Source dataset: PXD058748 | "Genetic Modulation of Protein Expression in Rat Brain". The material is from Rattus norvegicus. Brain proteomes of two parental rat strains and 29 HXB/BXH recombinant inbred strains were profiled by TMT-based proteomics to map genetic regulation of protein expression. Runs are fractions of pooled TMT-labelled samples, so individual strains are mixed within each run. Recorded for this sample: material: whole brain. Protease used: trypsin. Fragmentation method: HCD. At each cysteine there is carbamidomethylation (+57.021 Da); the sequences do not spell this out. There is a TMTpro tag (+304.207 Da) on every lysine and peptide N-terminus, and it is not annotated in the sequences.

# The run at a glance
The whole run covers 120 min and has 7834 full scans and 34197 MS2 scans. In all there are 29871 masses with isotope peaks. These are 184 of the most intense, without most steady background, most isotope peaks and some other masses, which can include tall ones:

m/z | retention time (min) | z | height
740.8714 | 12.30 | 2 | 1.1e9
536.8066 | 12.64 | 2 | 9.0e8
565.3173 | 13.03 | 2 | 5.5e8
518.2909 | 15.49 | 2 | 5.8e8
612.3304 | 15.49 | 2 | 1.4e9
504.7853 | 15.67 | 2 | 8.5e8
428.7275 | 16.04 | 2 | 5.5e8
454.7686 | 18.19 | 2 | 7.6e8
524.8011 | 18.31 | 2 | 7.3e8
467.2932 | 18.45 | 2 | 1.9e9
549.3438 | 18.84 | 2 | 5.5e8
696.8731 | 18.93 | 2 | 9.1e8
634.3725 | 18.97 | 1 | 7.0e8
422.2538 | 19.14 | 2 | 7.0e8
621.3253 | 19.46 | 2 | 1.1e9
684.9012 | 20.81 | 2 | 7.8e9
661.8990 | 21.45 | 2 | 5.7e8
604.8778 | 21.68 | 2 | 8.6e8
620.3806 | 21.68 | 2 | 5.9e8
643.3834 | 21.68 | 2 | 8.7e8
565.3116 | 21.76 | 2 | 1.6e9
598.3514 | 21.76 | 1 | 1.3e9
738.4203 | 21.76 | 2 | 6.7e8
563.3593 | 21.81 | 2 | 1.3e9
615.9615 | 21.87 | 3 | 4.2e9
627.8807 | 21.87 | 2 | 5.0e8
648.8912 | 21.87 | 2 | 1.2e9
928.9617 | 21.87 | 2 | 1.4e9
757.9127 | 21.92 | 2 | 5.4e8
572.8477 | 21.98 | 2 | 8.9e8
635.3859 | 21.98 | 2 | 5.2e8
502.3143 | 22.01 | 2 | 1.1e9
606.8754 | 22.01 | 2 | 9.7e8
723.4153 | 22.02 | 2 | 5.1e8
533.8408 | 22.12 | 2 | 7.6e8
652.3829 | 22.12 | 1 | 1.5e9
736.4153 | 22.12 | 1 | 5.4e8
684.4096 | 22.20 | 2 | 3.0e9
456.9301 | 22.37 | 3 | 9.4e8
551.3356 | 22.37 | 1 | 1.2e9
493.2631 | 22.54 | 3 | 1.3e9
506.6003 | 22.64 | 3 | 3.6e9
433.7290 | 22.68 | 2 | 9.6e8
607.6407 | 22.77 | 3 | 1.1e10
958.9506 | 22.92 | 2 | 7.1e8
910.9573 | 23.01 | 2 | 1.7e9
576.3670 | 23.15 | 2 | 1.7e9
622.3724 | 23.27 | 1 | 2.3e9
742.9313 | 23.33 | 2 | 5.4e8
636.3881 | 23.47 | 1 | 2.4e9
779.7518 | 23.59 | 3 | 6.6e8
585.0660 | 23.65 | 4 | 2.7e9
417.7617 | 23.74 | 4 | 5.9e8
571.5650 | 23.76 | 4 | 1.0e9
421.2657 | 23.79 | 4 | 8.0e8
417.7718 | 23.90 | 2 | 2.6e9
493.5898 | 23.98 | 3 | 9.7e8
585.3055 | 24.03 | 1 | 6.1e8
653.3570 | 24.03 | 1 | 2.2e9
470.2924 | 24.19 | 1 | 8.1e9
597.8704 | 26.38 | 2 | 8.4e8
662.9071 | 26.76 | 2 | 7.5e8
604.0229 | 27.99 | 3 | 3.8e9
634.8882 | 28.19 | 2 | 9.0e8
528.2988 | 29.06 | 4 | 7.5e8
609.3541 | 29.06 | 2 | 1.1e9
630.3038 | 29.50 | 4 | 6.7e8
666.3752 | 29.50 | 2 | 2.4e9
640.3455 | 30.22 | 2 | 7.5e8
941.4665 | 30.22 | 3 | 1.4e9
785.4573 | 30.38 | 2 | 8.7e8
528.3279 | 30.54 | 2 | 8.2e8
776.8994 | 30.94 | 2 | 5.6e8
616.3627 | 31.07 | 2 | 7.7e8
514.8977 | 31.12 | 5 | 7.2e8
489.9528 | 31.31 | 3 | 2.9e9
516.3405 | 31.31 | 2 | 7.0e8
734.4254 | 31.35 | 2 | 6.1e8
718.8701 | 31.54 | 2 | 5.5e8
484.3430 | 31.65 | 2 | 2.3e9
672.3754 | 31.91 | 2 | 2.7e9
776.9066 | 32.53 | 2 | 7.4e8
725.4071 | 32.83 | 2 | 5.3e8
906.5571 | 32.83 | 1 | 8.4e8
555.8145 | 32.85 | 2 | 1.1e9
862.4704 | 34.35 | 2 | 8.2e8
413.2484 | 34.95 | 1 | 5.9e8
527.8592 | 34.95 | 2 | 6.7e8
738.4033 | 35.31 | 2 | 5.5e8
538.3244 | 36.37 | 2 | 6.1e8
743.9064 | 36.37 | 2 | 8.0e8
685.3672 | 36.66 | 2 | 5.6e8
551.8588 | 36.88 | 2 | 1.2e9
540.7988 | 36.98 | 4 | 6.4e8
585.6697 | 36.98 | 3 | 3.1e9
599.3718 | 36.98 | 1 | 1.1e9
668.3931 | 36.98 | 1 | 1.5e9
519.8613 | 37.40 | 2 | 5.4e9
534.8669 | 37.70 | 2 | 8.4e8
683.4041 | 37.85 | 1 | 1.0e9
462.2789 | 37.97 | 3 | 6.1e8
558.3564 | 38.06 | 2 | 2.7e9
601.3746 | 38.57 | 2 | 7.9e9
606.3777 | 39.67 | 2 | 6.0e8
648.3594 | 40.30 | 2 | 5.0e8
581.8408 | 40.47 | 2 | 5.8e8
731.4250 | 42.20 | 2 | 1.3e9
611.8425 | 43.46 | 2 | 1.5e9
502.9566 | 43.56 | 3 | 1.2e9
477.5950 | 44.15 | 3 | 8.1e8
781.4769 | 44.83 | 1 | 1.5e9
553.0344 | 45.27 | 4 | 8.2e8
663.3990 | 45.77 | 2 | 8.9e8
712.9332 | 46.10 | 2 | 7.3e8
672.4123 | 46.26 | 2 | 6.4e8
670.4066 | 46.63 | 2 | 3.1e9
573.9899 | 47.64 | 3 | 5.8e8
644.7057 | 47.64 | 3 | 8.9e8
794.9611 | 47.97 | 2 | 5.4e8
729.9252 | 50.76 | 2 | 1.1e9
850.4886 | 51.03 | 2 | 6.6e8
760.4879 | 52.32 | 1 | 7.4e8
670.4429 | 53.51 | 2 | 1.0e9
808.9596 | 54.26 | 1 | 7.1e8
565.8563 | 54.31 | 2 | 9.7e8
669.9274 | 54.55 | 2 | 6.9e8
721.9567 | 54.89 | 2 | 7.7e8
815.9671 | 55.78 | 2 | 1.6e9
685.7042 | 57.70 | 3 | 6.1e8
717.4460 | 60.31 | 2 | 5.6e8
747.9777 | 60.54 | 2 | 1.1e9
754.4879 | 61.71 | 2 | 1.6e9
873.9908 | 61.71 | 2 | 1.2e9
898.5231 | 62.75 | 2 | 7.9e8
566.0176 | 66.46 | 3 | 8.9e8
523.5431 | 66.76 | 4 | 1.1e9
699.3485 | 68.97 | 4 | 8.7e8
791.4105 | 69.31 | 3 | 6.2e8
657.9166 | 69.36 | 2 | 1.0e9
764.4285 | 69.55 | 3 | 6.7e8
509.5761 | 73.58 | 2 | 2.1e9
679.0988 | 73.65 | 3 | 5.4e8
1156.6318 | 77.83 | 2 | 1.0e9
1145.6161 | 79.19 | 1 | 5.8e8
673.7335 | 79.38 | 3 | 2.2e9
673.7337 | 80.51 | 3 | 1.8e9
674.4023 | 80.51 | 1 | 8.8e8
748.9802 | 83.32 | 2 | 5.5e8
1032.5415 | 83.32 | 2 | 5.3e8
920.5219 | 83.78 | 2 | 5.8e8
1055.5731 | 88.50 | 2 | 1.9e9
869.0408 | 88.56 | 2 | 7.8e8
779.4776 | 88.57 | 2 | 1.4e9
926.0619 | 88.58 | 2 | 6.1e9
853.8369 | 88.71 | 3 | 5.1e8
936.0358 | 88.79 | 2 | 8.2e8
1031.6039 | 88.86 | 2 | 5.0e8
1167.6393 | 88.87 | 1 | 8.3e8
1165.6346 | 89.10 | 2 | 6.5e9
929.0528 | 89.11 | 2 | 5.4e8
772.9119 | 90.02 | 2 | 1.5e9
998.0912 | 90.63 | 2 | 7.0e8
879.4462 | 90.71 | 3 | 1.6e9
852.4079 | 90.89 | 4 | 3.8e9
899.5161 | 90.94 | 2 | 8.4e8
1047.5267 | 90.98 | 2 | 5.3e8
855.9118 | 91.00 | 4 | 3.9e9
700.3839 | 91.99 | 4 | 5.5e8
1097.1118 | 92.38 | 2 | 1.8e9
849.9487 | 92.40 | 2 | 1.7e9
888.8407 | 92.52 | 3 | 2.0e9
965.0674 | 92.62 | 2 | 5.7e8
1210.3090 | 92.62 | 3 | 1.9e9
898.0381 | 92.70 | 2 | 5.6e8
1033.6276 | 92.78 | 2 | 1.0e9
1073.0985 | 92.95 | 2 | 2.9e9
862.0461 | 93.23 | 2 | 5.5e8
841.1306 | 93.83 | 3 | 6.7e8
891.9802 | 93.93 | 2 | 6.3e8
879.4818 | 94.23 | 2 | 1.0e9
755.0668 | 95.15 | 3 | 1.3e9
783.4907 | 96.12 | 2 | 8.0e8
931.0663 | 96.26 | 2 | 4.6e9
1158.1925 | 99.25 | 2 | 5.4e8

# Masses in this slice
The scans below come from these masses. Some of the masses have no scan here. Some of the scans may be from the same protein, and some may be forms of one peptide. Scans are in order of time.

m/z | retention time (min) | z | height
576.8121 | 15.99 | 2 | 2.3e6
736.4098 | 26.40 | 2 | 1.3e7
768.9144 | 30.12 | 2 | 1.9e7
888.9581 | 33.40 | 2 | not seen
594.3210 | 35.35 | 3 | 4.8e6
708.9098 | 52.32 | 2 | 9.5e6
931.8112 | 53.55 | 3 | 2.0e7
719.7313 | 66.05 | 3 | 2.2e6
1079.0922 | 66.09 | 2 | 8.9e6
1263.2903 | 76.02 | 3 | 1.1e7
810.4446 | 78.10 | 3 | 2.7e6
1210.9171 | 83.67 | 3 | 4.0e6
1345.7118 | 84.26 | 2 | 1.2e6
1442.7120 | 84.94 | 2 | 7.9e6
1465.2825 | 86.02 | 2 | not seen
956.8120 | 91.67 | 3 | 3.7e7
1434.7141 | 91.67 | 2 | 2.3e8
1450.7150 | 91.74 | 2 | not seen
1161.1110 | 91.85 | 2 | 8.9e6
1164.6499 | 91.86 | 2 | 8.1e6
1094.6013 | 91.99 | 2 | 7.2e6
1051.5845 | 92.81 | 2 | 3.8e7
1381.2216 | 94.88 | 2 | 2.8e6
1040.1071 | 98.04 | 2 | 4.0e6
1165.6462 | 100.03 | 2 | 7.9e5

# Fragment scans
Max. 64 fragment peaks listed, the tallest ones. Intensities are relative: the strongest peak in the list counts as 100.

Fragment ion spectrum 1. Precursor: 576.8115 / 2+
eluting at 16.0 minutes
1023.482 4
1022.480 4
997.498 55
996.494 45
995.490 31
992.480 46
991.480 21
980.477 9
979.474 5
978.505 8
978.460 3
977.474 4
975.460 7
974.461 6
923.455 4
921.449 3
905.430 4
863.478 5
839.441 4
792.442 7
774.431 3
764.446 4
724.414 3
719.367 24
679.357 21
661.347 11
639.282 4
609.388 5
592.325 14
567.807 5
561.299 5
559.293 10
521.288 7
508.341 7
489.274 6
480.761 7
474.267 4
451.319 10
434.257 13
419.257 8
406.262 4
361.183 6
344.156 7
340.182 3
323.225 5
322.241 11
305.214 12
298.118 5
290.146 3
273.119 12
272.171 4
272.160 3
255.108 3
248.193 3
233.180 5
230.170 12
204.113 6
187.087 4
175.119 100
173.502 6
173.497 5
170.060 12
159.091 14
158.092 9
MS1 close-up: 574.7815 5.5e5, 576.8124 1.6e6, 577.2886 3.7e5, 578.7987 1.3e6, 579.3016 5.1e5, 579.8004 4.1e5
Possible identities:
- ESASLADR | 99%
Protein: Ecotropic viral integration site 5 (Evi5, A0A8I5ZM01)
Peak identities: 175.119 y(1); 719.367 y(7); 679.357 b(4); 592.325 b(3); 434.257 b(1); 305.214 intact tag; 273.119 y(2)-NH3; 661.347 b(4)-H2O; 158.092 y(1)-NH3; 978.505 b(7); 521.288 b(2); 344.156 y(3)-NH3; 792.442 b(5); 361.183 y(3); 561.299 y(5); 567.807 prec-H2O^2; 863.478 b(6); 474.267 y(4); 406.262 a(1); 764.446 a(5); 290.146 y(2); 272.160 internal-ASL; 774.431 b(5)-H2O

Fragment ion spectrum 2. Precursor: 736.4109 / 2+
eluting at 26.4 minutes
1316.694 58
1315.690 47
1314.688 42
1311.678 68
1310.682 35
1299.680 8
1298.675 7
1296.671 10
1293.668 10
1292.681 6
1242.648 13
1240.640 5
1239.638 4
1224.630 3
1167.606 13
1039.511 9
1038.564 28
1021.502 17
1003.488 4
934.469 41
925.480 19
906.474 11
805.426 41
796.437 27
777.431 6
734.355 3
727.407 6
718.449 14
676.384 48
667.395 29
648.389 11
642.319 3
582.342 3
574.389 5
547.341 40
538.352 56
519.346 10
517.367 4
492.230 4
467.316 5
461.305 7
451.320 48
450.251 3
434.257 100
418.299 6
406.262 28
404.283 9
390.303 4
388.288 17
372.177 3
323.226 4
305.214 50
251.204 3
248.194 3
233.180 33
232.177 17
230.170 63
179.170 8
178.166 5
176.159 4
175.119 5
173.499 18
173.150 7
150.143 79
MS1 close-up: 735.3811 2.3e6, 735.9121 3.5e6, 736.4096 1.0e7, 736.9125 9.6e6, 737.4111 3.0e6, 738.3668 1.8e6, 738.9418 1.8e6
Possible identities:
- ELEEESK | 99%
Protein: Golgin B1 (Golgb1, G3V6A8)
Peak identities: 434.257 b(1); 538.352 y(2); 305.214 intact tag; 451.320 y(1); 676.384 b(3); 934.469 b(5); 805.426 b(4); 547.341 b(2); 667.395 y(3); 1038.564 y(6); 406.262 a(1); 796.437 y(4); 925.480 y(5); 1021.502 b(6); 906.474 a(5); 648.389 a(3); 519.346 a(2); 727.407 prec-H2O^2; 777.431 a(4); 1003.488 b(6)-H2O; 372.177 internal-LEE

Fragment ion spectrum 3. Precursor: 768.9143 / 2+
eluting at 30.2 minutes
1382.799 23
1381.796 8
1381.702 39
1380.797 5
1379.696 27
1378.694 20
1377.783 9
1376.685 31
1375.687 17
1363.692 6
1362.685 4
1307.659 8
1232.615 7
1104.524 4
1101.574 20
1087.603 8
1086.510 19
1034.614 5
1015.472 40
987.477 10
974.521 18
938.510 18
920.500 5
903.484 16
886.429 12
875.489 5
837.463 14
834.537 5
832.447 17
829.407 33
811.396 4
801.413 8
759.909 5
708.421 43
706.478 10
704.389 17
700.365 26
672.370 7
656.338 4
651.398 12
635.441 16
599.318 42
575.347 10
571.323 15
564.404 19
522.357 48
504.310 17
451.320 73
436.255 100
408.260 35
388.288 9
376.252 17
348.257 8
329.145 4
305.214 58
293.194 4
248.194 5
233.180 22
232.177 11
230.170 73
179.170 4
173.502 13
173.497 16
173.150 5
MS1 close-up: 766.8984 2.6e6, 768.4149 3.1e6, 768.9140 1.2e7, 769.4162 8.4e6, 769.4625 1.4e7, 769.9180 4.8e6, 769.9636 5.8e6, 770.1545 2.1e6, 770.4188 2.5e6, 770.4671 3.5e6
Possible identities:
- MYTEGEAK | 99%
Protein: Acylphosphatase-2 (Acyp2, P35745)
Peak identities: 436.255 b(1); 451.320 y(1); 305.214 intact tag; 522.357 y(2); 708.421 y(4); 599.318 b(2); 1015.472 b(6); 408.260 a(1); 829.407 b(4); 700.365 b(3); 1101.574 y(7); 1086.510 b(7); 938.510 y(6); 571.323 a(2); 837.463 y(5); 886.429 b(5); 651.398 y(3); 987.477 a(6); 801.413 a(4); 672.370 a(3); 759.909 prec-H2O^2; 920.500 y(6)-H2O; 811.396 b(4)-H2O
Probably co-isolated: AQAEQAALK, 2+, precursor 769.46. Ions: 504.310 b(2); 564.404 y(2); 575.347 b(3); 635.441 y(3); 704.389 b(4); 706.478 y(4); 832.447 b(5); 834.537 y(5); 903.484 b(6); 974.521 b(7); 1034.614 y(7); 1087.603 b(8)

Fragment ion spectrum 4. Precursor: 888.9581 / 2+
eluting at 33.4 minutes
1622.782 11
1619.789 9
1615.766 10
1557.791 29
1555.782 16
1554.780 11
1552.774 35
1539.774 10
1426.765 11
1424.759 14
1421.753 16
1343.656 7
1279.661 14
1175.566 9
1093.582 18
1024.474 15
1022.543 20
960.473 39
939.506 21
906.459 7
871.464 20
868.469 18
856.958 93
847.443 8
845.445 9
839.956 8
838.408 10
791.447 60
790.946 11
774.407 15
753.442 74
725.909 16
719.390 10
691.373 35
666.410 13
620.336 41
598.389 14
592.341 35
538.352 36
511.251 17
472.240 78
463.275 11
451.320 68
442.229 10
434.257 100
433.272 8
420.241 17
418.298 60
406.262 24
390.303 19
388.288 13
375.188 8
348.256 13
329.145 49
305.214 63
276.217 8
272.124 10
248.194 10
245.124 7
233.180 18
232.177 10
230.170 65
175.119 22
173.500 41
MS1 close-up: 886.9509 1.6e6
Possible identities:
- EWAM[+15.9949]ADSQSK | 99%
Protein: Amyloid beta precursor like protein 1 (Aplp1, A6J9X4)
Peak identities: 434.257 b(1); 856.958 prec-CH4SO^2; 753.442 y(4); 451.320 y(1); 305.214 intact tag; 620.336 b(2); 960.473 b(6)-CH4SO; 538.352 y(2); 691.373 b(3); 592.341 a(2); 406.262 a(1); 939.506 y(6); 1022.543 y(7)-CH4SO; 1093.582 y(8)-CH4SO; 868.469 y(5); 774.407 b(4)-CH4SO; 1024.474 b(6); 1279.661 y(9)-CH4SO; 666.410 y(3); 838.408 b(4); 845.445 b(5)-CH4SO; 1175.566 b(8)-CH4SO; 1343.656 y(9)

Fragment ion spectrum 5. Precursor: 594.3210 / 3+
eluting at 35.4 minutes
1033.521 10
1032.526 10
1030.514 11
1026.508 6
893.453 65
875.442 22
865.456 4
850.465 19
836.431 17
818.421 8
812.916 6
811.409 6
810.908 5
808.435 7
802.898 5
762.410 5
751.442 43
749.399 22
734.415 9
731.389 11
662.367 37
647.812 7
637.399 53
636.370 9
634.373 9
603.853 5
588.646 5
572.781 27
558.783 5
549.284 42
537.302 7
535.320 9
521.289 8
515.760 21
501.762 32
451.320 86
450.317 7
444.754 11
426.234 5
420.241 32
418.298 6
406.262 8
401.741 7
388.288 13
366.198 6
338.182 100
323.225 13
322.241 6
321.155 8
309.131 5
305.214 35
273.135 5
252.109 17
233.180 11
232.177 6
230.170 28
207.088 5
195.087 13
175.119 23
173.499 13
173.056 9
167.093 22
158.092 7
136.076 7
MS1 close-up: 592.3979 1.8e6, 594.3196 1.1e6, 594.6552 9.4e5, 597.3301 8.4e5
Possible identities:
- DELSSGHNWK | 99%
Protein: Intercellular adhesion molecule 1 (Icam1, Q00238)
Peak identities: 451.320 y(1); 893.453 b(6); 637.399 y(2); 751.442 y(3); 549.284 b(2); 662.367 b(3); 305.214 intact tag; 420.241 b(1); 572.781 b(8)^2; 875.442 b(6)-H2O; 167.093 internal-GH-CO; 749.399 b(4); 515.760 b(7)^2; 836.431 b(5); 252.109 internal-HN; 195.087 internal-GH; 444.754 y(4)^2; 1030.514 b(7); 731.389 b(4)-H2O; 734.415 y(3)-NH3; 634.373 a(3); 818.421 b(5)-H2O; 521.289 a(2); 808.435 a(5); 309.131 internal-GHN; 588.646 prec-NH3^3; 865.456 a(6)

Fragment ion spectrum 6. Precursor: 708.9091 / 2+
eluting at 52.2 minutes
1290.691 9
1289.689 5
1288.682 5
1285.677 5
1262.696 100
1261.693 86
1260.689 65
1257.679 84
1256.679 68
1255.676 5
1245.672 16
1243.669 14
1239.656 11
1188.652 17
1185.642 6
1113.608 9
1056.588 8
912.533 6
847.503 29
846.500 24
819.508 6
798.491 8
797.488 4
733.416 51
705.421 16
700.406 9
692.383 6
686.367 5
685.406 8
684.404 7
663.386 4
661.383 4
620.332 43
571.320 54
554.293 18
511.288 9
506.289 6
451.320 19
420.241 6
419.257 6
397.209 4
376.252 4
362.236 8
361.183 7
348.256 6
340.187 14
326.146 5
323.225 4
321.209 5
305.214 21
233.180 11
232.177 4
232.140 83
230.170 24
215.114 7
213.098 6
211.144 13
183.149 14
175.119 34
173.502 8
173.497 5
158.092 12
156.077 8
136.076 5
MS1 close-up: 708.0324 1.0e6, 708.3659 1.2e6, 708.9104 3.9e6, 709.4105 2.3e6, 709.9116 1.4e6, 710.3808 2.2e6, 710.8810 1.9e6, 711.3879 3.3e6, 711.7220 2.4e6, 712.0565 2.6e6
Possible identities:
- GGSNLIPLEGR | 99%
Protein: Exocyst complex component 7 (Exoc7, A0A8I5ZMD7)
Peak identities: 232.140 y(2); 571.320 y(5); 733.416 b(5); 620.332 b(4); 175.119 y(1); 846.500 b(6); 305.214 intact tag; 554.293 y(5)-NH3; 705.421 a(5); 340.187 internal-PLE; 158.092 y(1)-NH3; 362.236 b(1); 684.404 y(6); 361.183 y(3); 215.114 y(2)-NH3; 506.289 b(3); 419.257 b(2); 797.488 y(7); 397.209 internal-PLEG

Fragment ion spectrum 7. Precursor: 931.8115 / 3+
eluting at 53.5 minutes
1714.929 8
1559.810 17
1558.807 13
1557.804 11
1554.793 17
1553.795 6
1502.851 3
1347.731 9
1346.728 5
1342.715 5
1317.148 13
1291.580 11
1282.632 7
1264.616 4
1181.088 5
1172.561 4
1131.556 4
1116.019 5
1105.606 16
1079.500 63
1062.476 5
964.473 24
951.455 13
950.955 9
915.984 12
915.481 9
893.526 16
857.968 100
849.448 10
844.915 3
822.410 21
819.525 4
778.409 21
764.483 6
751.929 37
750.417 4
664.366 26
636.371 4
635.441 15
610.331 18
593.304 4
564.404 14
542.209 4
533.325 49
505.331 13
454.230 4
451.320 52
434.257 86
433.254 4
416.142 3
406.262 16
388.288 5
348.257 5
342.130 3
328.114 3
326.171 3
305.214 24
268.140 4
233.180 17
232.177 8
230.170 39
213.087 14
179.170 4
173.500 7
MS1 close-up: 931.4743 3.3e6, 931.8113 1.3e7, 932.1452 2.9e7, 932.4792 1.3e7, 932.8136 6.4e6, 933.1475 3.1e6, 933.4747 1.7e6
Possible identities:
- EVMNADDPDLQRPDEEAIK | 99%
Protein: SNW domain-containing protein 1 (Snw1, D4A8G7)
Peak identities: 857.968 y(12)^2; 434.257 b(1); 1079.500 b(7); 451.320 y(1); 533.325 b(2); 751.929 y(10)^2; 664.366 b(3); 964.473 b(6); 305.214 intact tag; 778.409 b(4); 610.331 internal-PDLQR; 1105.606 y(7); 893.526 y(5); 406.262 a(1); 635.441 y(3); 564.404 y(2); 213.087 internal-DP; 951.455 b(14)^2+i; 505.331 a(2); 915.984 y(13)^2+i; 1291.580 b(9); 849.448 b(5); 950.955 b(14)^2; 915.481 y(13)^2; 1714.929 y(12); 764.483 y(4); 1062.476 b(7)-NH3; 636.371 a(3); 750.417 a(4); 542.209 internal-PDEEA; 454.230 internal-PDLQ; 416.142 internal-NADD; 844.915 b(12)^2; 1502.851 y(10); 328.114 internal-DDP; 326.171 internal-PDL; 342.130 internal-PDE

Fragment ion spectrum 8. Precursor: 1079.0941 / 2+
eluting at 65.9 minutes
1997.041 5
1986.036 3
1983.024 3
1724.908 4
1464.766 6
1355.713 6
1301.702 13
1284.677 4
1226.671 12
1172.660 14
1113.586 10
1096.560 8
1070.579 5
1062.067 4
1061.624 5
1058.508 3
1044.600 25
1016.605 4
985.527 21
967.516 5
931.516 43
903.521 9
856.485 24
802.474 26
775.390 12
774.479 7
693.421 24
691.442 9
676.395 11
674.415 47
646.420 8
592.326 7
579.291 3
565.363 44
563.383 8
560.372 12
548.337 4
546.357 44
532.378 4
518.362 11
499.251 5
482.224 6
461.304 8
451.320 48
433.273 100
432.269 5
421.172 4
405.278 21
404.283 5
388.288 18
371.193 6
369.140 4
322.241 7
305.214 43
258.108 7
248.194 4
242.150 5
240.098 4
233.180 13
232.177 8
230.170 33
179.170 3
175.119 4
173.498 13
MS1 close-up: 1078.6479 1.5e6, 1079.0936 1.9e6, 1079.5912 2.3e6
Possible identities:
- QLQQELQEYQNK | 99%
Protein: Intersectin 2 (Itsn2, A0A8I6A8K6)
Peak identities: 433.273 b(1); 451.320 y(1); 674.415 b(3); 546.357 b(2); 565.363 y(2); 931.516 b(5); 305.214 intact tag; 802.474 b(4); 1044.600 b(6); 693.421 y(3); 856.485 y(4); 405.278 a(1); 985.527 y(5); 1172.660 b(7); 1301.702 b(8); 1226.671 y(7); 676.395 y(3)-NH3; 518.362 a(2); 1113.586 y(6); 903.521 a(5); 1096.560 y(6)-NH3; 646.420 a(3); 258.108 internal-QE; 774.479 a(4); 1355.713 y(8); 371.193 internal-QEL; 1464.766 b(9); 967.516 y(5)-H2O; 1070.579 prec-NH3^2; 242.150 internal-LQ; 499.251 internal-LQQE; 1016.605 a(6); 548.337 y(2)-NH3; 240.098 internal-QE-H2O; 1284.677 b(8)-NH3; 1724.908 y(11); 421.172 internal-QEY

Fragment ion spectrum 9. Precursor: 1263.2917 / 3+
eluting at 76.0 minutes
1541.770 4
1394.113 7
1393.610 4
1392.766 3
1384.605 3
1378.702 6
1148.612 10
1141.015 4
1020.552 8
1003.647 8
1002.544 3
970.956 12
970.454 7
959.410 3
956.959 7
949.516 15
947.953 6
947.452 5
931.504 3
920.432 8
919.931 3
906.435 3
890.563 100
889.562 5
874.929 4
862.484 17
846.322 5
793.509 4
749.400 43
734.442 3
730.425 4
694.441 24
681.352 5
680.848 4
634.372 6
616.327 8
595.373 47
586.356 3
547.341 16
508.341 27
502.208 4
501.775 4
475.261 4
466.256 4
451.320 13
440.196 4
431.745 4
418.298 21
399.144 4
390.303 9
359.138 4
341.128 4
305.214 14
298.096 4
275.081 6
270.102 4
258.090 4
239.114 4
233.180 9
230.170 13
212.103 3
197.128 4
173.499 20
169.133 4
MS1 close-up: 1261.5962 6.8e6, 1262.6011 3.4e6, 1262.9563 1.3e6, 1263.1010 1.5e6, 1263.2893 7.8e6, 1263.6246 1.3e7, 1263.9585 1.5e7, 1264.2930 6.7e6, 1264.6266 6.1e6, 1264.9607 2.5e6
Possible identities:
- LESDISAQTEYCHTPCTVNCNIPVVSGK | 99%
Protein: Fibrinogen beta chain (Fgb, P14480)
Peak identities: 890.563 y(6); 595.373 y(3); 749.400 b(4); 508.341 y(2); 694.441 y(4); 418.298 b(1); 862.484 b(5); 547.341 b(2); 949.516 b(6); 305.214 intact tag; 451.320 y(1); 970.956 b(14)^2+i; 1148.612 b(8); 390.303 a(1); 1003.647 y(7); 1020.552 b(7); 970.454 b(14)^2; 1378.702 b(10); 275.081 internal-NC; 634.372 b(3); 399.144 internal-CHT; 258.090 internal-PC; 239.114 internal-HT; 298.096 internal-CH; 359.138 internal-TPC; 1541.770 b(11); 197.128 internal-PV; 270.102 internal-CH-CO; 793.509 y(5); 341.128 internal-TPC-H2O; 1141.015 b(17)-NH3^2; 502.208 internal-NCNI; 169.133 internal-PV-CO; 919.931 b(13)^2; 931.504 b(6)-H2O; 1384.605 b(21)-NH3^2; 1002.544 b(7)-H2O

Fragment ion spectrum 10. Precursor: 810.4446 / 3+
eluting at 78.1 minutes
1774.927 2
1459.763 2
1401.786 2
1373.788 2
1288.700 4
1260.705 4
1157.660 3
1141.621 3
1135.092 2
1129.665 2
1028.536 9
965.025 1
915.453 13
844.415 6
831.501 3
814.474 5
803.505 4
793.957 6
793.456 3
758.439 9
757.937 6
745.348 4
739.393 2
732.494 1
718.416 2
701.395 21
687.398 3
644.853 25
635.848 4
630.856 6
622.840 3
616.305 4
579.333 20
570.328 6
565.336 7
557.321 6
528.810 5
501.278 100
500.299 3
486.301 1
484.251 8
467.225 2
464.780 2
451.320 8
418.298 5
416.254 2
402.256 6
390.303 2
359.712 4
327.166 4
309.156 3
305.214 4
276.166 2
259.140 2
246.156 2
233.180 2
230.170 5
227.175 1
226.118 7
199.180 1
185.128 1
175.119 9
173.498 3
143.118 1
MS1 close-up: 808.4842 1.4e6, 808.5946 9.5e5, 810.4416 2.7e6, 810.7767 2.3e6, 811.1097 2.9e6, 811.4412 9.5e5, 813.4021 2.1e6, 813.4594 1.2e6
Possible identities:
- REQIPAGTMLLAVEDPQTR | 99%
Protein: Fucose kinase (Fcsk, A0ABK0LNN2)
Peak identities: 501.278 y(4); 644.853 b(9)^2; 701.395 b(10)^2; 579.333 b(8)^2; 915.453 y(8); 1028.536 y(9); 758.439 b(11)^2+i; 175.119 y(1); 484.251 y(4)-NH3; 226.118 internal-PQ; 570.328 b(8)-H2O^2; 757.937 b(11)^2; 793.957 b(12)^2+i; 844.415 y(7); 528.810 b(7)^2; 814.474 b(4)-NH3; 745.348 y(6); 616.305 y(5); 635.848 b(9)-H2O^2; 359.712 b(3)^2; 803.505 a(4); 1288.700 b(9); 1260.705 a(9); 305.214 intact tag; 327.166 internal-PQT; 793.456 b(12)^2; 831.501 b(4); 1141.621 y(10); 1157.660 b(8); 309.156 internal-PQT-H2O; 500.299 b(6)^2; 1373.788 a(10); 464.780 b(5)^2; 416.254 b(4)^2; 259.140 y(2)-NH3; 276.166 y(2); 1401.786 b(10); 718.416 b(3); 1129.665 a(8); 185.128 internal-LA; 227.175 internal-LL; 965.025 b(15)^2; 199.180 internal-LL-CO

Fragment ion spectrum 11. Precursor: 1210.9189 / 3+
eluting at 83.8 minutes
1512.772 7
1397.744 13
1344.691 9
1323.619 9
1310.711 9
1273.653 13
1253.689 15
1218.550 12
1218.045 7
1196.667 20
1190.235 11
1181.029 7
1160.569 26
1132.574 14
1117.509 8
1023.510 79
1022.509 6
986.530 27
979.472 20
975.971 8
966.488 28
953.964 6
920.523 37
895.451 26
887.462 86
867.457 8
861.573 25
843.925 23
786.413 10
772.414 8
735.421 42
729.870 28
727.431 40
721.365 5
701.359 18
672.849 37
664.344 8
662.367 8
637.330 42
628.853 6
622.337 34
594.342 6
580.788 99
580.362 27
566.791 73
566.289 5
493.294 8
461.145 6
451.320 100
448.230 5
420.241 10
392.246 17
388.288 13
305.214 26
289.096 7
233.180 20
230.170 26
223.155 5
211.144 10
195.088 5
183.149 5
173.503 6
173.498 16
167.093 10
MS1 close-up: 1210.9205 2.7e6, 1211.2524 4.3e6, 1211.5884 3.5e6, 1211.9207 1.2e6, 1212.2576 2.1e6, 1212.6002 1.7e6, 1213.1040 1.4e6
Possible identities:
- STELCAGHLAGGIDSCQGDSGGPLVCFEK | 99%
Protein: Plasminogen (Plg, Q01177)
Peak identities: 451.320 y(1); 580.788 b(8)^2; 887.462 y(4); 1023.510 b(7); 637.330 b(9)^2; 735.421 b(4); 727.431 y(3); 672.849 b(10)^2; 622.337 b(3); 966.488 b(6); 729.870 b(12)^2; 580.362 y(2); 986.530 y(5); 1160.569 b(8); 305.214 intact tag; 895.451 b(5); 843.925 b(14)^2; 1196.667 y(7); 701.359 b(11)^2; 392.246 b(1); 1253.689 y(8); 1132.574 a(8); 1397.744 y(10); 1273.653 b(9); 1218.550 b(22)^2+i; 786.413 b(13)^2; 211.144 internal-PL; 167.093 internal-GH-CO; 1344.691 b(10); 1310.711 y(9); 493.294 b(2); 867.457 a(5); 1117.509 b(19)^2; 289.096 internal-CQ; 1181.029 b(21)-NH3^2; 1218.045 b(22)^2; 1512.772 y(11); 461.145 internal-CQGD; 594.342 a(3); 195.088 internal-GH; 183.149 internal-PL-CO

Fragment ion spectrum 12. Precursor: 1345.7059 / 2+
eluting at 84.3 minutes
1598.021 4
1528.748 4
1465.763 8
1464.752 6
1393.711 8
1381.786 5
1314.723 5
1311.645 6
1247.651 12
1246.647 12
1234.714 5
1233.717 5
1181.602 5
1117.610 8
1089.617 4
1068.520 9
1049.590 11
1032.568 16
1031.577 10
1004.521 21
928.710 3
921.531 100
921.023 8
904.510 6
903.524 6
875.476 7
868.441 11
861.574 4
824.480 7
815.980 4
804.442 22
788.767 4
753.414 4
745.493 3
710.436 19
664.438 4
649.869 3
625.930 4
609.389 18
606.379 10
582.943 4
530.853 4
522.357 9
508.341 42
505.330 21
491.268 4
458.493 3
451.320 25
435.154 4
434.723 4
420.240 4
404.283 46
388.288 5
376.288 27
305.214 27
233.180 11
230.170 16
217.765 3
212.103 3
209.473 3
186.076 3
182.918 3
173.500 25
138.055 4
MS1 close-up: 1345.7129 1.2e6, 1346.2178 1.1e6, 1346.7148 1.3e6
Possible identities:
- VTTM[+15.9949]DAELEFAIQPNTTGK | 99%
Protein: Ezrin (Ezr, P31977) (or a close relative)
Peak identities: 921.531 y(6); 404.283 b(1); 508.341 y(2); 305.214 intact tag; 376.288 a(1); 451.320 y(1); 804.442 b(5)-CH4SO; 505.330 b(2); 1004.521 b(7)-CH4SO; 710.436 y(4); 609.389 y(3); 1032.568 y(7)-NH3; 1247.651 b(9)-CH4SO+i; 1246.647 b(9)-CH4SO; 1049.590 y(7); 868.441 b(5); 1031.577 y(7)-H2O; 606.379 b(3); 1068.520 b(7); 1465.763 b(11)-CH4SO+i; 1117.610 b(8)-CH4SO; 1393.711 b(10)-CH4SO; 824.480 y(5); 875.476 b(6)-CH4SO; 904.510 y(6)-NH3; 1464.752 b(11)-CH4SO; 903.524 y(6)-H2O; 1234.714 y(9)+i; 1233.717 y(9); 1181.602 b(8); 753.414 b(4); 435.154 internal-TM[+15.9949]DA; 1528.748 b(11); 212.103 internal-PN

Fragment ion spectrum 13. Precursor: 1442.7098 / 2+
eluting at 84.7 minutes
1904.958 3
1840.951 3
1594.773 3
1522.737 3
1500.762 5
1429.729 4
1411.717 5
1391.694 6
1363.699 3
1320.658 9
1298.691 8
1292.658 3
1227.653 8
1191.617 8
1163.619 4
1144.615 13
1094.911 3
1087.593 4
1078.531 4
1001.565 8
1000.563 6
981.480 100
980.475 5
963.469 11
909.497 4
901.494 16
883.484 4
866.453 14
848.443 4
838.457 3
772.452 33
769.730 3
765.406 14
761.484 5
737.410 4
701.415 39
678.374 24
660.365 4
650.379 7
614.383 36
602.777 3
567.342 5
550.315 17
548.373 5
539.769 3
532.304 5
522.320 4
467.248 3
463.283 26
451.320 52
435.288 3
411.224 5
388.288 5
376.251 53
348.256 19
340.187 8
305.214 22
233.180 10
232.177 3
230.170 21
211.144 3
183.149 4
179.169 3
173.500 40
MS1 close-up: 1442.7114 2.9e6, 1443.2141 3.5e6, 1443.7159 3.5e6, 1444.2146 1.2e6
Possible identities:
- ASSQSTDPLEAMAM[+15.9949]GSVEASYK | 80%
- ASSQSTDPLEAM[+15.9949]AMGSVEASYK | 15%
The site of the modification is ambiguous.
Protein: Pyruvate kinase PKM (Pkm, P11980)
Peak identities (first sequence): 981.480 b(7); 376.251 b(1); 451.320 y(1); 701.415 y(3); 614.383 y(2); 772.452 y(4); 463.283 b(2); 678.374 b(4); 305.214 intact tag; 348.256 a(1); 550.315 b(3); 901.494 y(5); 866.453 b(6); 765.406 b(5); 1144.615 y(8); 963.469 b(7)-H2O; 1320.658 b(10); 1227.653 y(9)-CH4SO; 1298.691 y(10)-CH4SO; 340.187 internal-PLE; 1191.617 b(9); 1001.565 y(6)+i; 650.379 a(4); 1000.563 y(6); 1391.694 b(11); 532.304 b(3)-H2O; 411.224 internal-PLEA; 1500.762 y(12)-CH4SO; 1087.593 y(7); 1078.531 b(8); 737.410 a(5); 522.320 a(3); 848.443 b(6)-H2O; 883.484 y(5)-H2O; 1429.729 y(11)-CH4SO; 660.365 b(4)-H2O; 1163.619 a(9); 183.149 internal-PL-CO; 435.288 a(2); 1522.737 b(12); 1292.658 a(10); 211.144 internal-PL; 1363.699 a(11); 838.457 a(6)

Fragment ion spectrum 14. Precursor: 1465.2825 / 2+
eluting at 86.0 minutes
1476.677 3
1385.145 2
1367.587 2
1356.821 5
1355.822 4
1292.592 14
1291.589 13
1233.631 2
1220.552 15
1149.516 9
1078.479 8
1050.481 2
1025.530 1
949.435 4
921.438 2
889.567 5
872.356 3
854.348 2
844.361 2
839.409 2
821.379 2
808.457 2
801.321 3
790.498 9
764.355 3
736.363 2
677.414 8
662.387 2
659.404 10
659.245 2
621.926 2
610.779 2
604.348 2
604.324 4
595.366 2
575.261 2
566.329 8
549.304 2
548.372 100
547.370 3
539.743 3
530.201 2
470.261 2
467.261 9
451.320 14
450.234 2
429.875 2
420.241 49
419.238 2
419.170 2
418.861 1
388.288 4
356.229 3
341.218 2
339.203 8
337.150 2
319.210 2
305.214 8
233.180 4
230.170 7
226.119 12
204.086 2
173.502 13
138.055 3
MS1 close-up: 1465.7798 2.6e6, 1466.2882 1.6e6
Possible identities:
- DPSCGQEAAAPSVPQLQVLEPK | 99%
Protein: Apoptotic chromatin condensation inducer in the nucleus (Acin1, E9PST5)
Peak identities: 548.372 y(2); 420.241 b(1); 1220.552 b(9); 451.320 y(1); 1292.592 b(10)+i; 1291.589 b(10); 226.119 internal-PQ; 659.404 y(3)-H2O; 467.261 internal-PQLQ; 790.498 y(4); 1149.516 b(8); 305.214 intact tag; 339.203 internal-PQL; 1078.479 b(7); 677.414 y(3); 566.329 internal-PQLQV; 889.567 y(5); 1356.821 y(9)+i; 949.435 b(6); 604.324 b(3); 1355.822 y(9); 764.355 b(4); 821.379 b(5); 341.218 internal-LQV; 1050.481 a(7); 921.438 a(6); 736.363 a(4); 659.245 internal-PSCGQE; 470.261 internal-QVLE; 530.201 internal-PSCGQ

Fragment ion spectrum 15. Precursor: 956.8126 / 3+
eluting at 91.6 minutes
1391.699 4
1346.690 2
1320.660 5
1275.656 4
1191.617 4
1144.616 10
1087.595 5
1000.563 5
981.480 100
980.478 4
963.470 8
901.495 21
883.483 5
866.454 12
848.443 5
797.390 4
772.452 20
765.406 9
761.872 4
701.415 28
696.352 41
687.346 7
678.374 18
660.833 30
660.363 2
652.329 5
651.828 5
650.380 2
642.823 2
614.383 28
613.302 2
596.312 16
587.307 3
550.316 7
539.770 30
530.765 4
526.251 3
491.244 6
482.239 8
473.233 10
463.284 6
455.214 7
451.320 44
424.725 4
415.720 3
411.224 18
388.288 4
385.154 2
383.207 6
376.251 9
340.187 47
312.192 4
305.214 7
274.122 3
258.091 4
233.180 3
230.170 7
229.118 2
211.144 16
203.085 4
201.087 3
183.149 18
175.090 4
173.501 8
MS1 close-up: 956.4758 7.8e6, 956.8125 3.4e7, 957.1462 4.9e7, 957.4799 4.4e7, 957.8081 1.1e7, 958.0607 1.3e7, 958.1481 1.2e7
Possible identities:
- ASSQSTDPLEAMAMGSVEASYK | 99%
Protein: Pyruvate kinase PKM (Pkm, P11980)
Peak identities: 981.480 b(7); 340.187 internal-PLE; 451.320 y(1); 701.415 y(3); 614.383 y(2); 901.495 y(5); 772.452 y(4); 678.374 b(4); 411.224 internal-PLEA; 183.149 internal-PL-CO; 211.144 internal-PL; 866.454 b(6); 1144.616 y(8); 765.406 b(5); 376.251 b(1); 963.470 b(7)-H2O; 550.316 b(3); 305.214 intact tag; 455.214 internal-DPLE; 463.284 b(2); 883.483 y(5)-H2O; 848.443 b(6)-H2O; 1320.660 b(10); 1087.595 y(7); 1000.563 y(6); 1391.699 b(11); 175.090 internal-AM-CO; 1191.617 b(9); 203.085 internal-AM; 1275.656 y(9); 201.087 internal-EA; 274.122 internal-AMA; 229.118 internal-VE; 613.302 internal-PLEAMA; 650.380 a(4); 660.363 b(4)-H2O; 1346.690 y(10)

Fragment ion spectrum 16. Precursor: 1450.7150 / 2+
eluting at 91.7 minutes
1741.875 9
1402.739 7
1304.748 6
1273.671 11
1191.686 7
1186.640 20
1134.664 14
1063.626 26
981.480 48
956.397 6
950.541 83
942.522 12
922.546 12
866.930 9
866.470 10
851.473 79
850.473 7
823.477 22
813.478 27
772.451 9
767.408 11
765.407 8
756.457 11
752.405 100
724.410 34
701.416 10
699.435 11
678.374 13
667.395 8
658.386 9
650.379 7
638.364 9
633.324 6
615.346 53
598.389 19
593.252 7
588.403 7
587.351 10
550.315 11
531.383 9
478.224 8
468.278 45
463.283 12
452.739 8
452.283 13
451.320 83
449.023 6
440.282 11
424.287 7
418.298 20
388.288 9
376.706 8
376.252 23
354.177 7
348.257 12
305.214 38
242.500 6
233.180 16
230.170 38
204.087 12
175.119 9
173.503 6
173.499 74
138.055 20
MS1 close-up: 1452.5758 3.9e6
Compared with scan 15, this peptide measures about 32.00 Da heavier. Shared peaks include scan 15's b(2), b(3), b(4), b(5), b(7), y(1), y(3) and y(4).
Possible identities:
- ASSQSTDPLEAM[+15.9949]AM[+15.9949]GSVEASYK | 90%
Protein: Pyruvate kinase PKM (Pkm, P11980)
Peak identities: 451.320 y(1); 981.480 b(7); 305.214 intact tag; 376.252 b(1); 678.374 b(4); 348.257 a(1); 463.283 b(2); 550.315 b(3); 701.416 y(3); 772.451 y(4); 765.407 b(5); 650.379 a(4)

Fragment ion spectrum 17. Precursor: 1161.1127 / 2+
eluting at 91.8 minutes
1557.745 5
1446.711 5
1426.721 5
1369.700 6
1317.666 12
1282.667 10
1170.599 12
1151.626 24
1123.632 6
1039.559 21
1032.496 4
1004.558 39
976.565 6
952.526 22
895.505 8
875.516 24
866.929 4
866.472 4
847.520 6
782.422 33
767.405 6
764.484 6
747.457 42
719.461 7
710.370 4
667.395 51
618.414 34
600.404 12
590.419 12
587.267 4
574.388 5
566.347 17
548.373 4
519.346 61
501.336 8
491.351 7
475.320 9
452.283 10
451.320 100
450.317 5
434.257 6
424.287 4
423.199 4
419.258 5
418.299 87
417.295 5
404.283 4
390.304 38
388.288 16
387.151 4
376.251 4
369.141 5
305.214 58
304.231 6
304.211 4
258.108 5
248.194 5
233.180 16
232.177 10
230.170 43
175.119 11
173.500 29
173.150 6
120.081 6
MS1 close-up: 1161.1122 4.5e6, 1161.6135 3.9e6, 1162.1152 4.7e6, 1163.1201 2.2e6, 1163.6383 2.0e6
Possible identities:
- LTVEQEFMSGIDTDK | 99%
Protein: Vacuolar protein sorting-associated protein 33A (Vps33a, Q63615)
Peak identities: 451.320 y(1); 418.299 b(1); 519.346 b(2); 305.214 intact tag; 667.395 y(3); 747.457 b(4); 1004.558 b(6); 390.304 a(1); 618.414 b(3); 782.422 y(4); 1151.626 b(7); 875.516 b(5); 952.526 y(6); 1039.559 y(7); 566.347 y(2); 1317.666 y(9); 590.419 a(3); 1170.599 y(8); 600.404 b(3)-H2O; 1282.667 b(8); 501.336 b(2)-H2O; 895.505 y(5); 491.351 a(2); 719.461 a(4); 976.565 a(6); 1123.632 a(7); 120.081 imm(F); 847.520 a(5); 1369.700 b(9); 258.108 internal-EQ; 1426.721 b(10); 1446.711 y(10); 369.141 internal-EQE-H2O; 1557.745 y(11)-NH3; 387.151 internal-EQE

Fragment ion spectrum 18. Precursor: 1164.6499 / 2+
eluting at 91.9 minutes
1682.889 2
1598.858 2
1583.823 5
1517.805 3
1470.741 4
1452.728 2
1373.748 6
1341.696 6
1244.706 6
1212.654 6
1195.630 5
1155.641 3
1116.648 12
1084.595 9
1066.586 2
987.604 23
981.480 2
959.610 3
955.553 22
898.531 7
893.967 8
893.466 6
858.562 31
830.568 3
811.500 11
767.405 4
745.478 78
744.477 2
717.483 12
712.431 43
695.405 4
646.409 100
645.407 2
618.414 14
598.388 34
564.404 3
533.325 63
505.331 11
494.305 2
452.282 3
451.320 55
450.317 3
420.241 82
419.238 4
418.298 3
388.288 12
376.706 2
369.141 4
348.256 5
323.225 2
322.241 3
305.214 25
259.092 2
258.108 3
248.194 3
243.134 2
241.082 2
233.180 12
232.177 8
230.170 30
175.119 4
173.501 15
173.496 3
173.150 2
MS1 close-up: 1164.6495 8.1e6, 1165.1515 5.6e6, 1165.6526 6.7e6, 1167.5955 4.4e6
Possible identities:
- DLLVLEEQEGSVNFK | 99%
Protein: GTPase activating Rap/RanGAP domain-like 3 (Garnl3, A0A8I5ZUD1)
Peak identities: 646.409 b(3); 420.241 b(1); 745.478 b(4); 533.325 b(2); 451.320 y(1); 712.431 y(3); 598.388 y(2); 858.562 b(5); 305.214 intact tag; 987.604 b(6); 955.553 y(6); 618.414 a(3); 717.483 a(4); 1116.648 b(7); 505.331 a(2); 811.500 y(4); 1084.595 y(7); 898.531 y(5); 1341.696 y(9); 1244.706 b(8); 1373.748 b(9); 1212.654 y(8); 1583.823 y(11); 1195.630 y(8)-NH3; 695.405 y(3)-NH3; 1470.741 y(10); 1517.805 b(11); 959.610 a(6); 258.108 internal-EQ; 830.568 a(5); 1155.641 prec-H2O^2; 1682.889 y(12); 243.134 internal-LE; 259.092 internal-EE; 1452.728 y(10)-H2O; 1598.858 b(12)-H2O; 1066.586 y(7)-H2O; 241.082 internal-EE-H2O

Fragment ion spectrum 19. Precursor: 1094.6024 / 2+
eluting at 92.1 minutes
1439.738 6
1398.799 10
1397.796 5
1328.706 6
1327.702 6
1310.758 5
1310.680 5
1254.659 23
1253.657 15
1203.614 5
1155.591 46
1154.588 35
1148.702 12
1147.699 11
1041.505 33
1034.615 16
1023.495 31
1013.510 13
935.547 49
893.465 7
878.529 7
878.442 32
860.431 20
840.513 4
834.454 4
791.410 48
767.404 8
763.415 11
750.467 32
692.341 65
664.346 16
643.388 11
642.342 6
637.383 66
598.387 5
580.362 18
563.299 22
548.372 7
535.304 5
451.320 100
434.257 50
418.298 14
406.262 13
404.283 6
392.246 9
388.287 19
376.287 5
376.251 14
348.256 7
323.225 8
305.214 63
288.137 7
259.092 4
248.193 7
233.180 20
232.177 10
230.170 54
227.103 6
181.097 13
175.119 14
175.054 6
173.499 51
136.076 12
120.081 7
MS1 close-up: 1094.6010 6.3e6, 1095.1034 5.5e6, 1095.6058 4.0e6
Possible identities:
- EEEVSYLVGQLGEK | 99%
Protein: Golgin B1 (Golgb1, G3V6A8)
Peak identities: 451.320 y(1); 637.383 y(3); 692.341 b(3); 305.214 intact tag; 434.257 b(1); 935.547 y(6); 791.410 b(4); 1155.591 b(7)+i; 1154.588 b(7); 1041.505 b(6); 878.442 b(5); 750.467 y(4); 1023.495 b(6)-H2O; 1254.659 b(8)+i; 563.299 b(2); 860.431 b(5)-H2O; 580.362 y(2); 664.346 a(3); 1034.615 y(7); 1253.657 b(8); 406.262 a(1); 1013.510 a(6); 136.076 imm(Y); 1148.702 y(8)+i; 1147.699 y(8); 763.415 a(4); 878.529 y(5); 535.304 a(2); 1310.758 y(9); 1310.680 b(9); 1397.796 y(10); 259.092 internal-EE

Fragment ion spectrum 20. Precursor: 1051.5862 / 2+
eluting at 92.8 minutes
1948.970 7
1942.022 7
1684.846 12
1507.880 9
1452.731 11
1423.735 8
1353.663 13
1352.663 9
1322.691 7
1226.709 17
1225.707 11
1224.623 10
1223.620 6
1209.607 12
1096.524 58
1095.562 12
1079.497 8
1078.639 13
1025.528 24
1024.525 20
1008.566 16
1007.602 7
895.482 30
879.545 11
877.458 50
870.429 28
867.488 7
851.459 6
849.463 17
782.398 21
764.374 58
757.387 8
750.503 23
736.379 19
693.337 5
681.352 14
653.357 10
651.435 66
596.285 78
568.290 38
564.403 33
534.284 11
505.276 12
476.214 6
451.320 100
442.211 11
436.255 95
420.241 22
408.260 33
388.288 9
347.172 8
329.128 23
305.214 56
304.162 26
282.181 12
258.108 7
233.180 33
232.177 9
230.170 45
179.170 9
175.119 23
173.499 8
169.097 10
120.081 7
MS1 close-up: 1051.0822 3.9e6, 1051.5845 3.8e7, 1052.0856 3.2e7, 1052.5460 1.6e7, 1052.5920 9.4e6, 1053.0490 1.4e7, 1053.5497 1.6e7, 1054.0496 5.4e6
Possible identities:
- MCPAIFAQEVSLK | 99%
Protein: Phosphatidylinositol-specific phospholipase C, X domain containing 3 (Plcxd3, D4A1H2)
Peak identities: 451.320 y(1); 436.255 b(1); 596.285 b(2); 651.435 y(3); 764.374 b(4); 305.214 intact tag; 877.458 b(5); 568.290 a(2); 564.403 y(2); 408.260 a(1); 1025.528 b(6)+i; 750.503 y(4); 329.128 internal-CPA; 1024.525 b(6); 736.379 a(4); 1226.709 y(8)+i; 849.463 a(5); 1078.639 y(7); 1353.663 b(9)+i; 1095.562 b(7); 282.181 internal-PAI; 1225.707 y(8); 879.545 y(5); 442.211 internal-CPAI; 169.097 internal-PA; 1352.663 b(9); 347.172 internal-FAQ; 1007.602 y(6); 258.108 internal-QE; 120.081 imm(F); 1223.620 b(8); 476.214 internal-FAQE; 693.337 b(3)

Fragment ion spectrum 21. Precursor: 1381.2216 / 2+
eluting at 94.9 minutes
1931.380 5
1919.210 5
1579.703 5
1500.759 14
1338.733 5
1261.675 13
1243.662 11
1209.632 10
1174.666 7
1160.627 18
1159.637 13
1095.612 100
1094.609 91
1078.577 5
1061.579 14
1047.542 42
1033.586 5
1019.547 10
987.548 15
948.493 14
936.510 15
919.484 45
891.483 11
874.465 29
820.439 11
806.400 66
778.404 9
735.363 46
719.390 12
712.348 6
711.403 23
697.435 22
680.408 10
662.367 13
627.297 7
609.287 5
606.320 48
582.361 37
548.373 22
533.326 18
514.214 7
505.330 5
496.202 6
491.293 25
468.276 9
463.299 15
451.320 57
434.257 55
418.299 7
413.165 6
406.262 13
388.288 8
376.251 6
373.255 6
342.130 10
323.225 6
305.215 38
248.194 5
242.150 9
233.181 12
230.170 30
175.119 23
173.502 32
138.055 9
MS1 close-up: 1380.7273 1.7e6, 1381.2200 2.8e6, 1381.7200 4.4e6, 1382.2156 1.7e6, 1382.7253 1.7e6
Possible identities:
- WDEALQLTPEDATLYEMK | 99%
Protein: Tetratricopeptide repeat domain 33 (Ttc33, A0ABK0LRU6)
Peak identities: 806.400 b(4); 451.320 y(1); 606.320 b(2); 735.363 b(3); 919.484 b(5); 1047.542 b(6); 305.215 intact tag; 582.361 y(2); 874.465 y(4); 491.293 b(1); 711.403 y(3); 1160.627 b(7); 463.299 a(1); 987.548 y(5); 1500.759 y(10); 1159.637 y(7); 1261.675 b(8); 891.483 a(5); 1243.662 b(8)-H2O; 1019.547 a(6); 342.130 internal-PED; 778.404 a(4); 242.150 internal-LQ; 514.214 internal-PEDAT; 627.297 internal-PEDATL; 413.165 internal-PEDA

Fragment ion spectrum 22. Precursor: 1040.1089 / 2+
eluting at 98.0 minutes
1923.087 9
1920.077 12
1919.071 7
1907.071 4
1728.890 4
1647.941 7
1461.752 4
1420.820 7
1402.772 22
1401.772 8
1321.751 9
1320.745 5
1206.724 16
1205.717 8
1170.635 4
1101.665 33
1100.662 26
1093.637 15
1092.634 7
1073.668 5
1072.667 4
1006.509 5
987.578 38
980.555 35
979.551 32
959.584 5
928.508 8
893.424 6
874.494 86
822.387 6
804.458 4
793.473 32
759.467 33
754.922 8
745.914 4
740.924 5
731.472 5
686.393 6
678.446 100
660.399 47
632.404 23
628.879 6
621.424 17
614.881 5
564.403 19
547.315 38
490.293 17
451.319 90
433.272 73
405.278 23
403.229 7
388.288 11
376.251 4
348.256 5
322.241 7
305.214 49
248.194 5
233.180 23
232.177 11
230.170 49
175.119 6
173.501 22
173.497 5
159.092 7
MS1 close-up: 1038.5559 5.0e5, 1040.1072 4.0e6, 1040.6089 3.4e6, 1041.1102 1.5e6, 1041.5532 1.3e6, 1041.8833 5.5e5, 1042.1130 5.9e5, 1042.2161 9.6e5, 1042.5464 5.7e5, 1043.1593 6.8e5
Possible identities:
- QGGLVDLLWDGGLK | 99%
Protein: 1-acylglycerol-3-phosphate O-acyltransferase 6 (Lysophosphatidic acid acyltransferase, zeta) (Gpat4, Q0ZFS7)
Peak identities: 678.446 y(4); 451.319 y(1); 874.494 b(6); 433.272 b(1); 305.214 intact tag; 660.399 b(4); 987.578 b(7); 547.315 b(3); 980.555 y(6)+i; 1101.665 b(8)+i; 759.467 b(5); 979.551 y(6); 793.473 y(5); 1100.662 b(8); 632.404 a(4); 405.278 a(1); 564.403 y(2); 621.424 y(3); 490.293 b(2); 1205.717 y(8); 1401.772 b(10); 1092.634 y(7); 159.092 imm(W); 1320.745 y(9); 959.584 a(7); 731.472 a(5); 1073.668 a(8)+i; 1072.667 a(8)

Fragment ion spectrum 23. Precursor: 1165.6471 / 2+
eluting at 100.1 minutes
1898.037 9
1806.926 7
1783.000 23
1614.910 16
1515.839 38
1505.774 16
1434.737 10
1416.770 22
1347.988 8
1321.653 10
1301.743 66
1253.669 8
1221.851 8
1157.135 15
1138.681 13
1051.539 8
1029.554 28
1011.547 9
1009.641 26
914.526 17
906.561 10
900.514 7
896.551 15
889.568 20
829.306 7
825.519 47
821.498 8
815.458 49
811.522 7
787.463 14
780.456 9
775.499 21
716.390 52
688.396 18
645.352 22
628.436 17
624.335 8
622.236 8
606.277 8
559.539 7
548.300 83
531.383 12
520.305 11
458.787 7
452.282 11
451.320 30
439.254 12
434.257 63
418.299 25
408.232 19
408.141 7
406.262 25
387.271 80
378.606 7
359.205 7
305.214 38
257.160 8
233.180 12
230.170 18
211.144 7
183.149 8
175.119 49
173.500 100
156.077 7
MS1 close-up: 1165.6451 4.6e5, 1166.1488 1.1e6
Possible identities:
- ENPAVVDYELAPIIDLVR | 99%
Protein: Complement component C6 (C6, Q811M5)
Peak identities: 548.300 b(2); 387.271 y(3); 1301.743 y(11); 434.257 b(1); 716.390 b(4); 815.458 b(5); 175.119 y(1); 825.519 y(7); 305.214 intact tag; 1515.839 y(13); 1029.554 b(7); 1009.641 y(9); 406.262 a(1); 1783.000 y(16); 1416.770 y(12); 645.352 b(3); 688.396 a(4); 914.526 b(6); 1505.774 b(11); 1614.910 y(14); 896.551 y(8); 1157.135 prec-NH3^2; 787.463 a(5); 1138.681 y(10); 439.254 internal-PIID; 520.305 a(2); 1321.653 b(9); 1434.737 b(10); 1011.547 b(7)-H2O; 257.160 y(2)-NH3; 183.149 internal-PI-CO; 408.141 internal-DYE; 211.144 internal-PI

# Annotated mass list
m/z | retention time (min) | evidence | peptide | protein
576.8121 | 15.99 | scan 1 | ESASLADR | Evi5
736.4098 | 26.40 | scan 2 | ELEEESK | Golgb1
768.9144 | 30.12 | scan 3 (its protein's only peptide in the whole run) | MYTEGEAK | Acyp2 (rests on one peptide)
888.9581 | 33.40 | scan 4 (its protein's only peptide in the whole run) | EWAM[+15.9949]ADSQSK | Aplp1 (rests on one peptide)
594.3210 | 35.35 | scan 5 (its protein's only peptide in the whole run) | DELSSGHNWK | Icam1 (rests on one peptide)
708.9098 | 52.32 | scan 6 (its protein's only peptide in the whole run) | GGSNLIPLEGR | Exoc7 (rests on one peptide)
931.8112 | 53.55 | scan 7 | EVMNADDPDLQRPDEEAIK | Snw1
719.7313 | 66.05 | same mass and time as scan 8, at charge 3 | QLQQELQEYQNK | Itsn2
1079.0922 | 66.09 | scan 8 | QLQQELQEYQNK | Itsn2
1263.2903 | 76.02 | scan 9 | LESDISAQTEYCHTPCTVNCNIPVVSGK | Fgb
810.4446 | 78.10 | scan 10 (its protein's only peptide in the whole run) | REQIPAGTMLLAVEDPQTR | Fcsk (rests on one peptide)
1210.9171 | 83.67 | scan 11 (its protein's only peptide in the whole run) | STELCAGHLAGGIDSCQGDSGGPLVCFEK | Plg (rests on one peptide)
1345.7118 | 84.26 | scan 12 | VTTM[+15.9949]DAELEFAIQPNTTGK | Ezr (or a close relative)
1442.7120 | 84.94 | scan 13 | ASSQSTDPLEAMAM[+15.9949]GSVEASYK (site uncertain) | Pkm
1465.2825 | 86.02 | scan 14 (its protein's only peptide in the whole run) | DPSCGQEAAAPSVPQLQVLEPK | Acin1 (rests on one peptide)
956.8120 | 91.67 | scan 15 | ASSQSTDPLEAMAMGSVEASYK | Pkm
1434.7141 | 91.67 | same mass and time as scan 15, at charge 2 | ASSQSTDPLEAMAMGSVEASYK | Pkm
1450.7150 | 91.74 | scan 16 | ASSQSTDPLEAM[+15.9949]AM[+15.9949]GSVEASYK | Pkm
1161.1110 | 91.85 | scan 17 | LTVEQEFMSGIDTDK | Vps33a
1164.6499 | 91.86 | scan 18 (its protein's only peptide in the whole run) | DLLVLEEQEGSVNFK | Garnl3 (rests on one peptide)
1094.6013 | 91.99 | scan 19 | EEEVSYLVGQLGEK | Golgb1
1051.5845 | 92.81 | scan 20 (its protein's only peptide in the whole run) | MCPAIFAQEVSLK | Plcxd3 (rests on one peptide)
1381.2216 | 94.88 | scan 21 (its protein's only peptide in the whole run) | WDEALQLTPEDATLYEMK | Ttc33 (rests on one peptide)
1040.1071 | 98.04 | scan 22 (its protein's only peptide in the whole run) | QGGLVDLLWDGGLK | Gpat4 (rests on one peptide)
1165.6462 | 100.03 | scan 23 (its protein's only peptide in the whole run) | ENPAVVDYELAPIIDLVR | C6 (rests on one peptide)

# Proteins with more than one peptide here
- Scans 2 and 19: 2 peptides of Golgin B1 (Golgb1, G3V6A8). These scans cover residues 1383-1396 and 1448-1454 of its 3228 residues.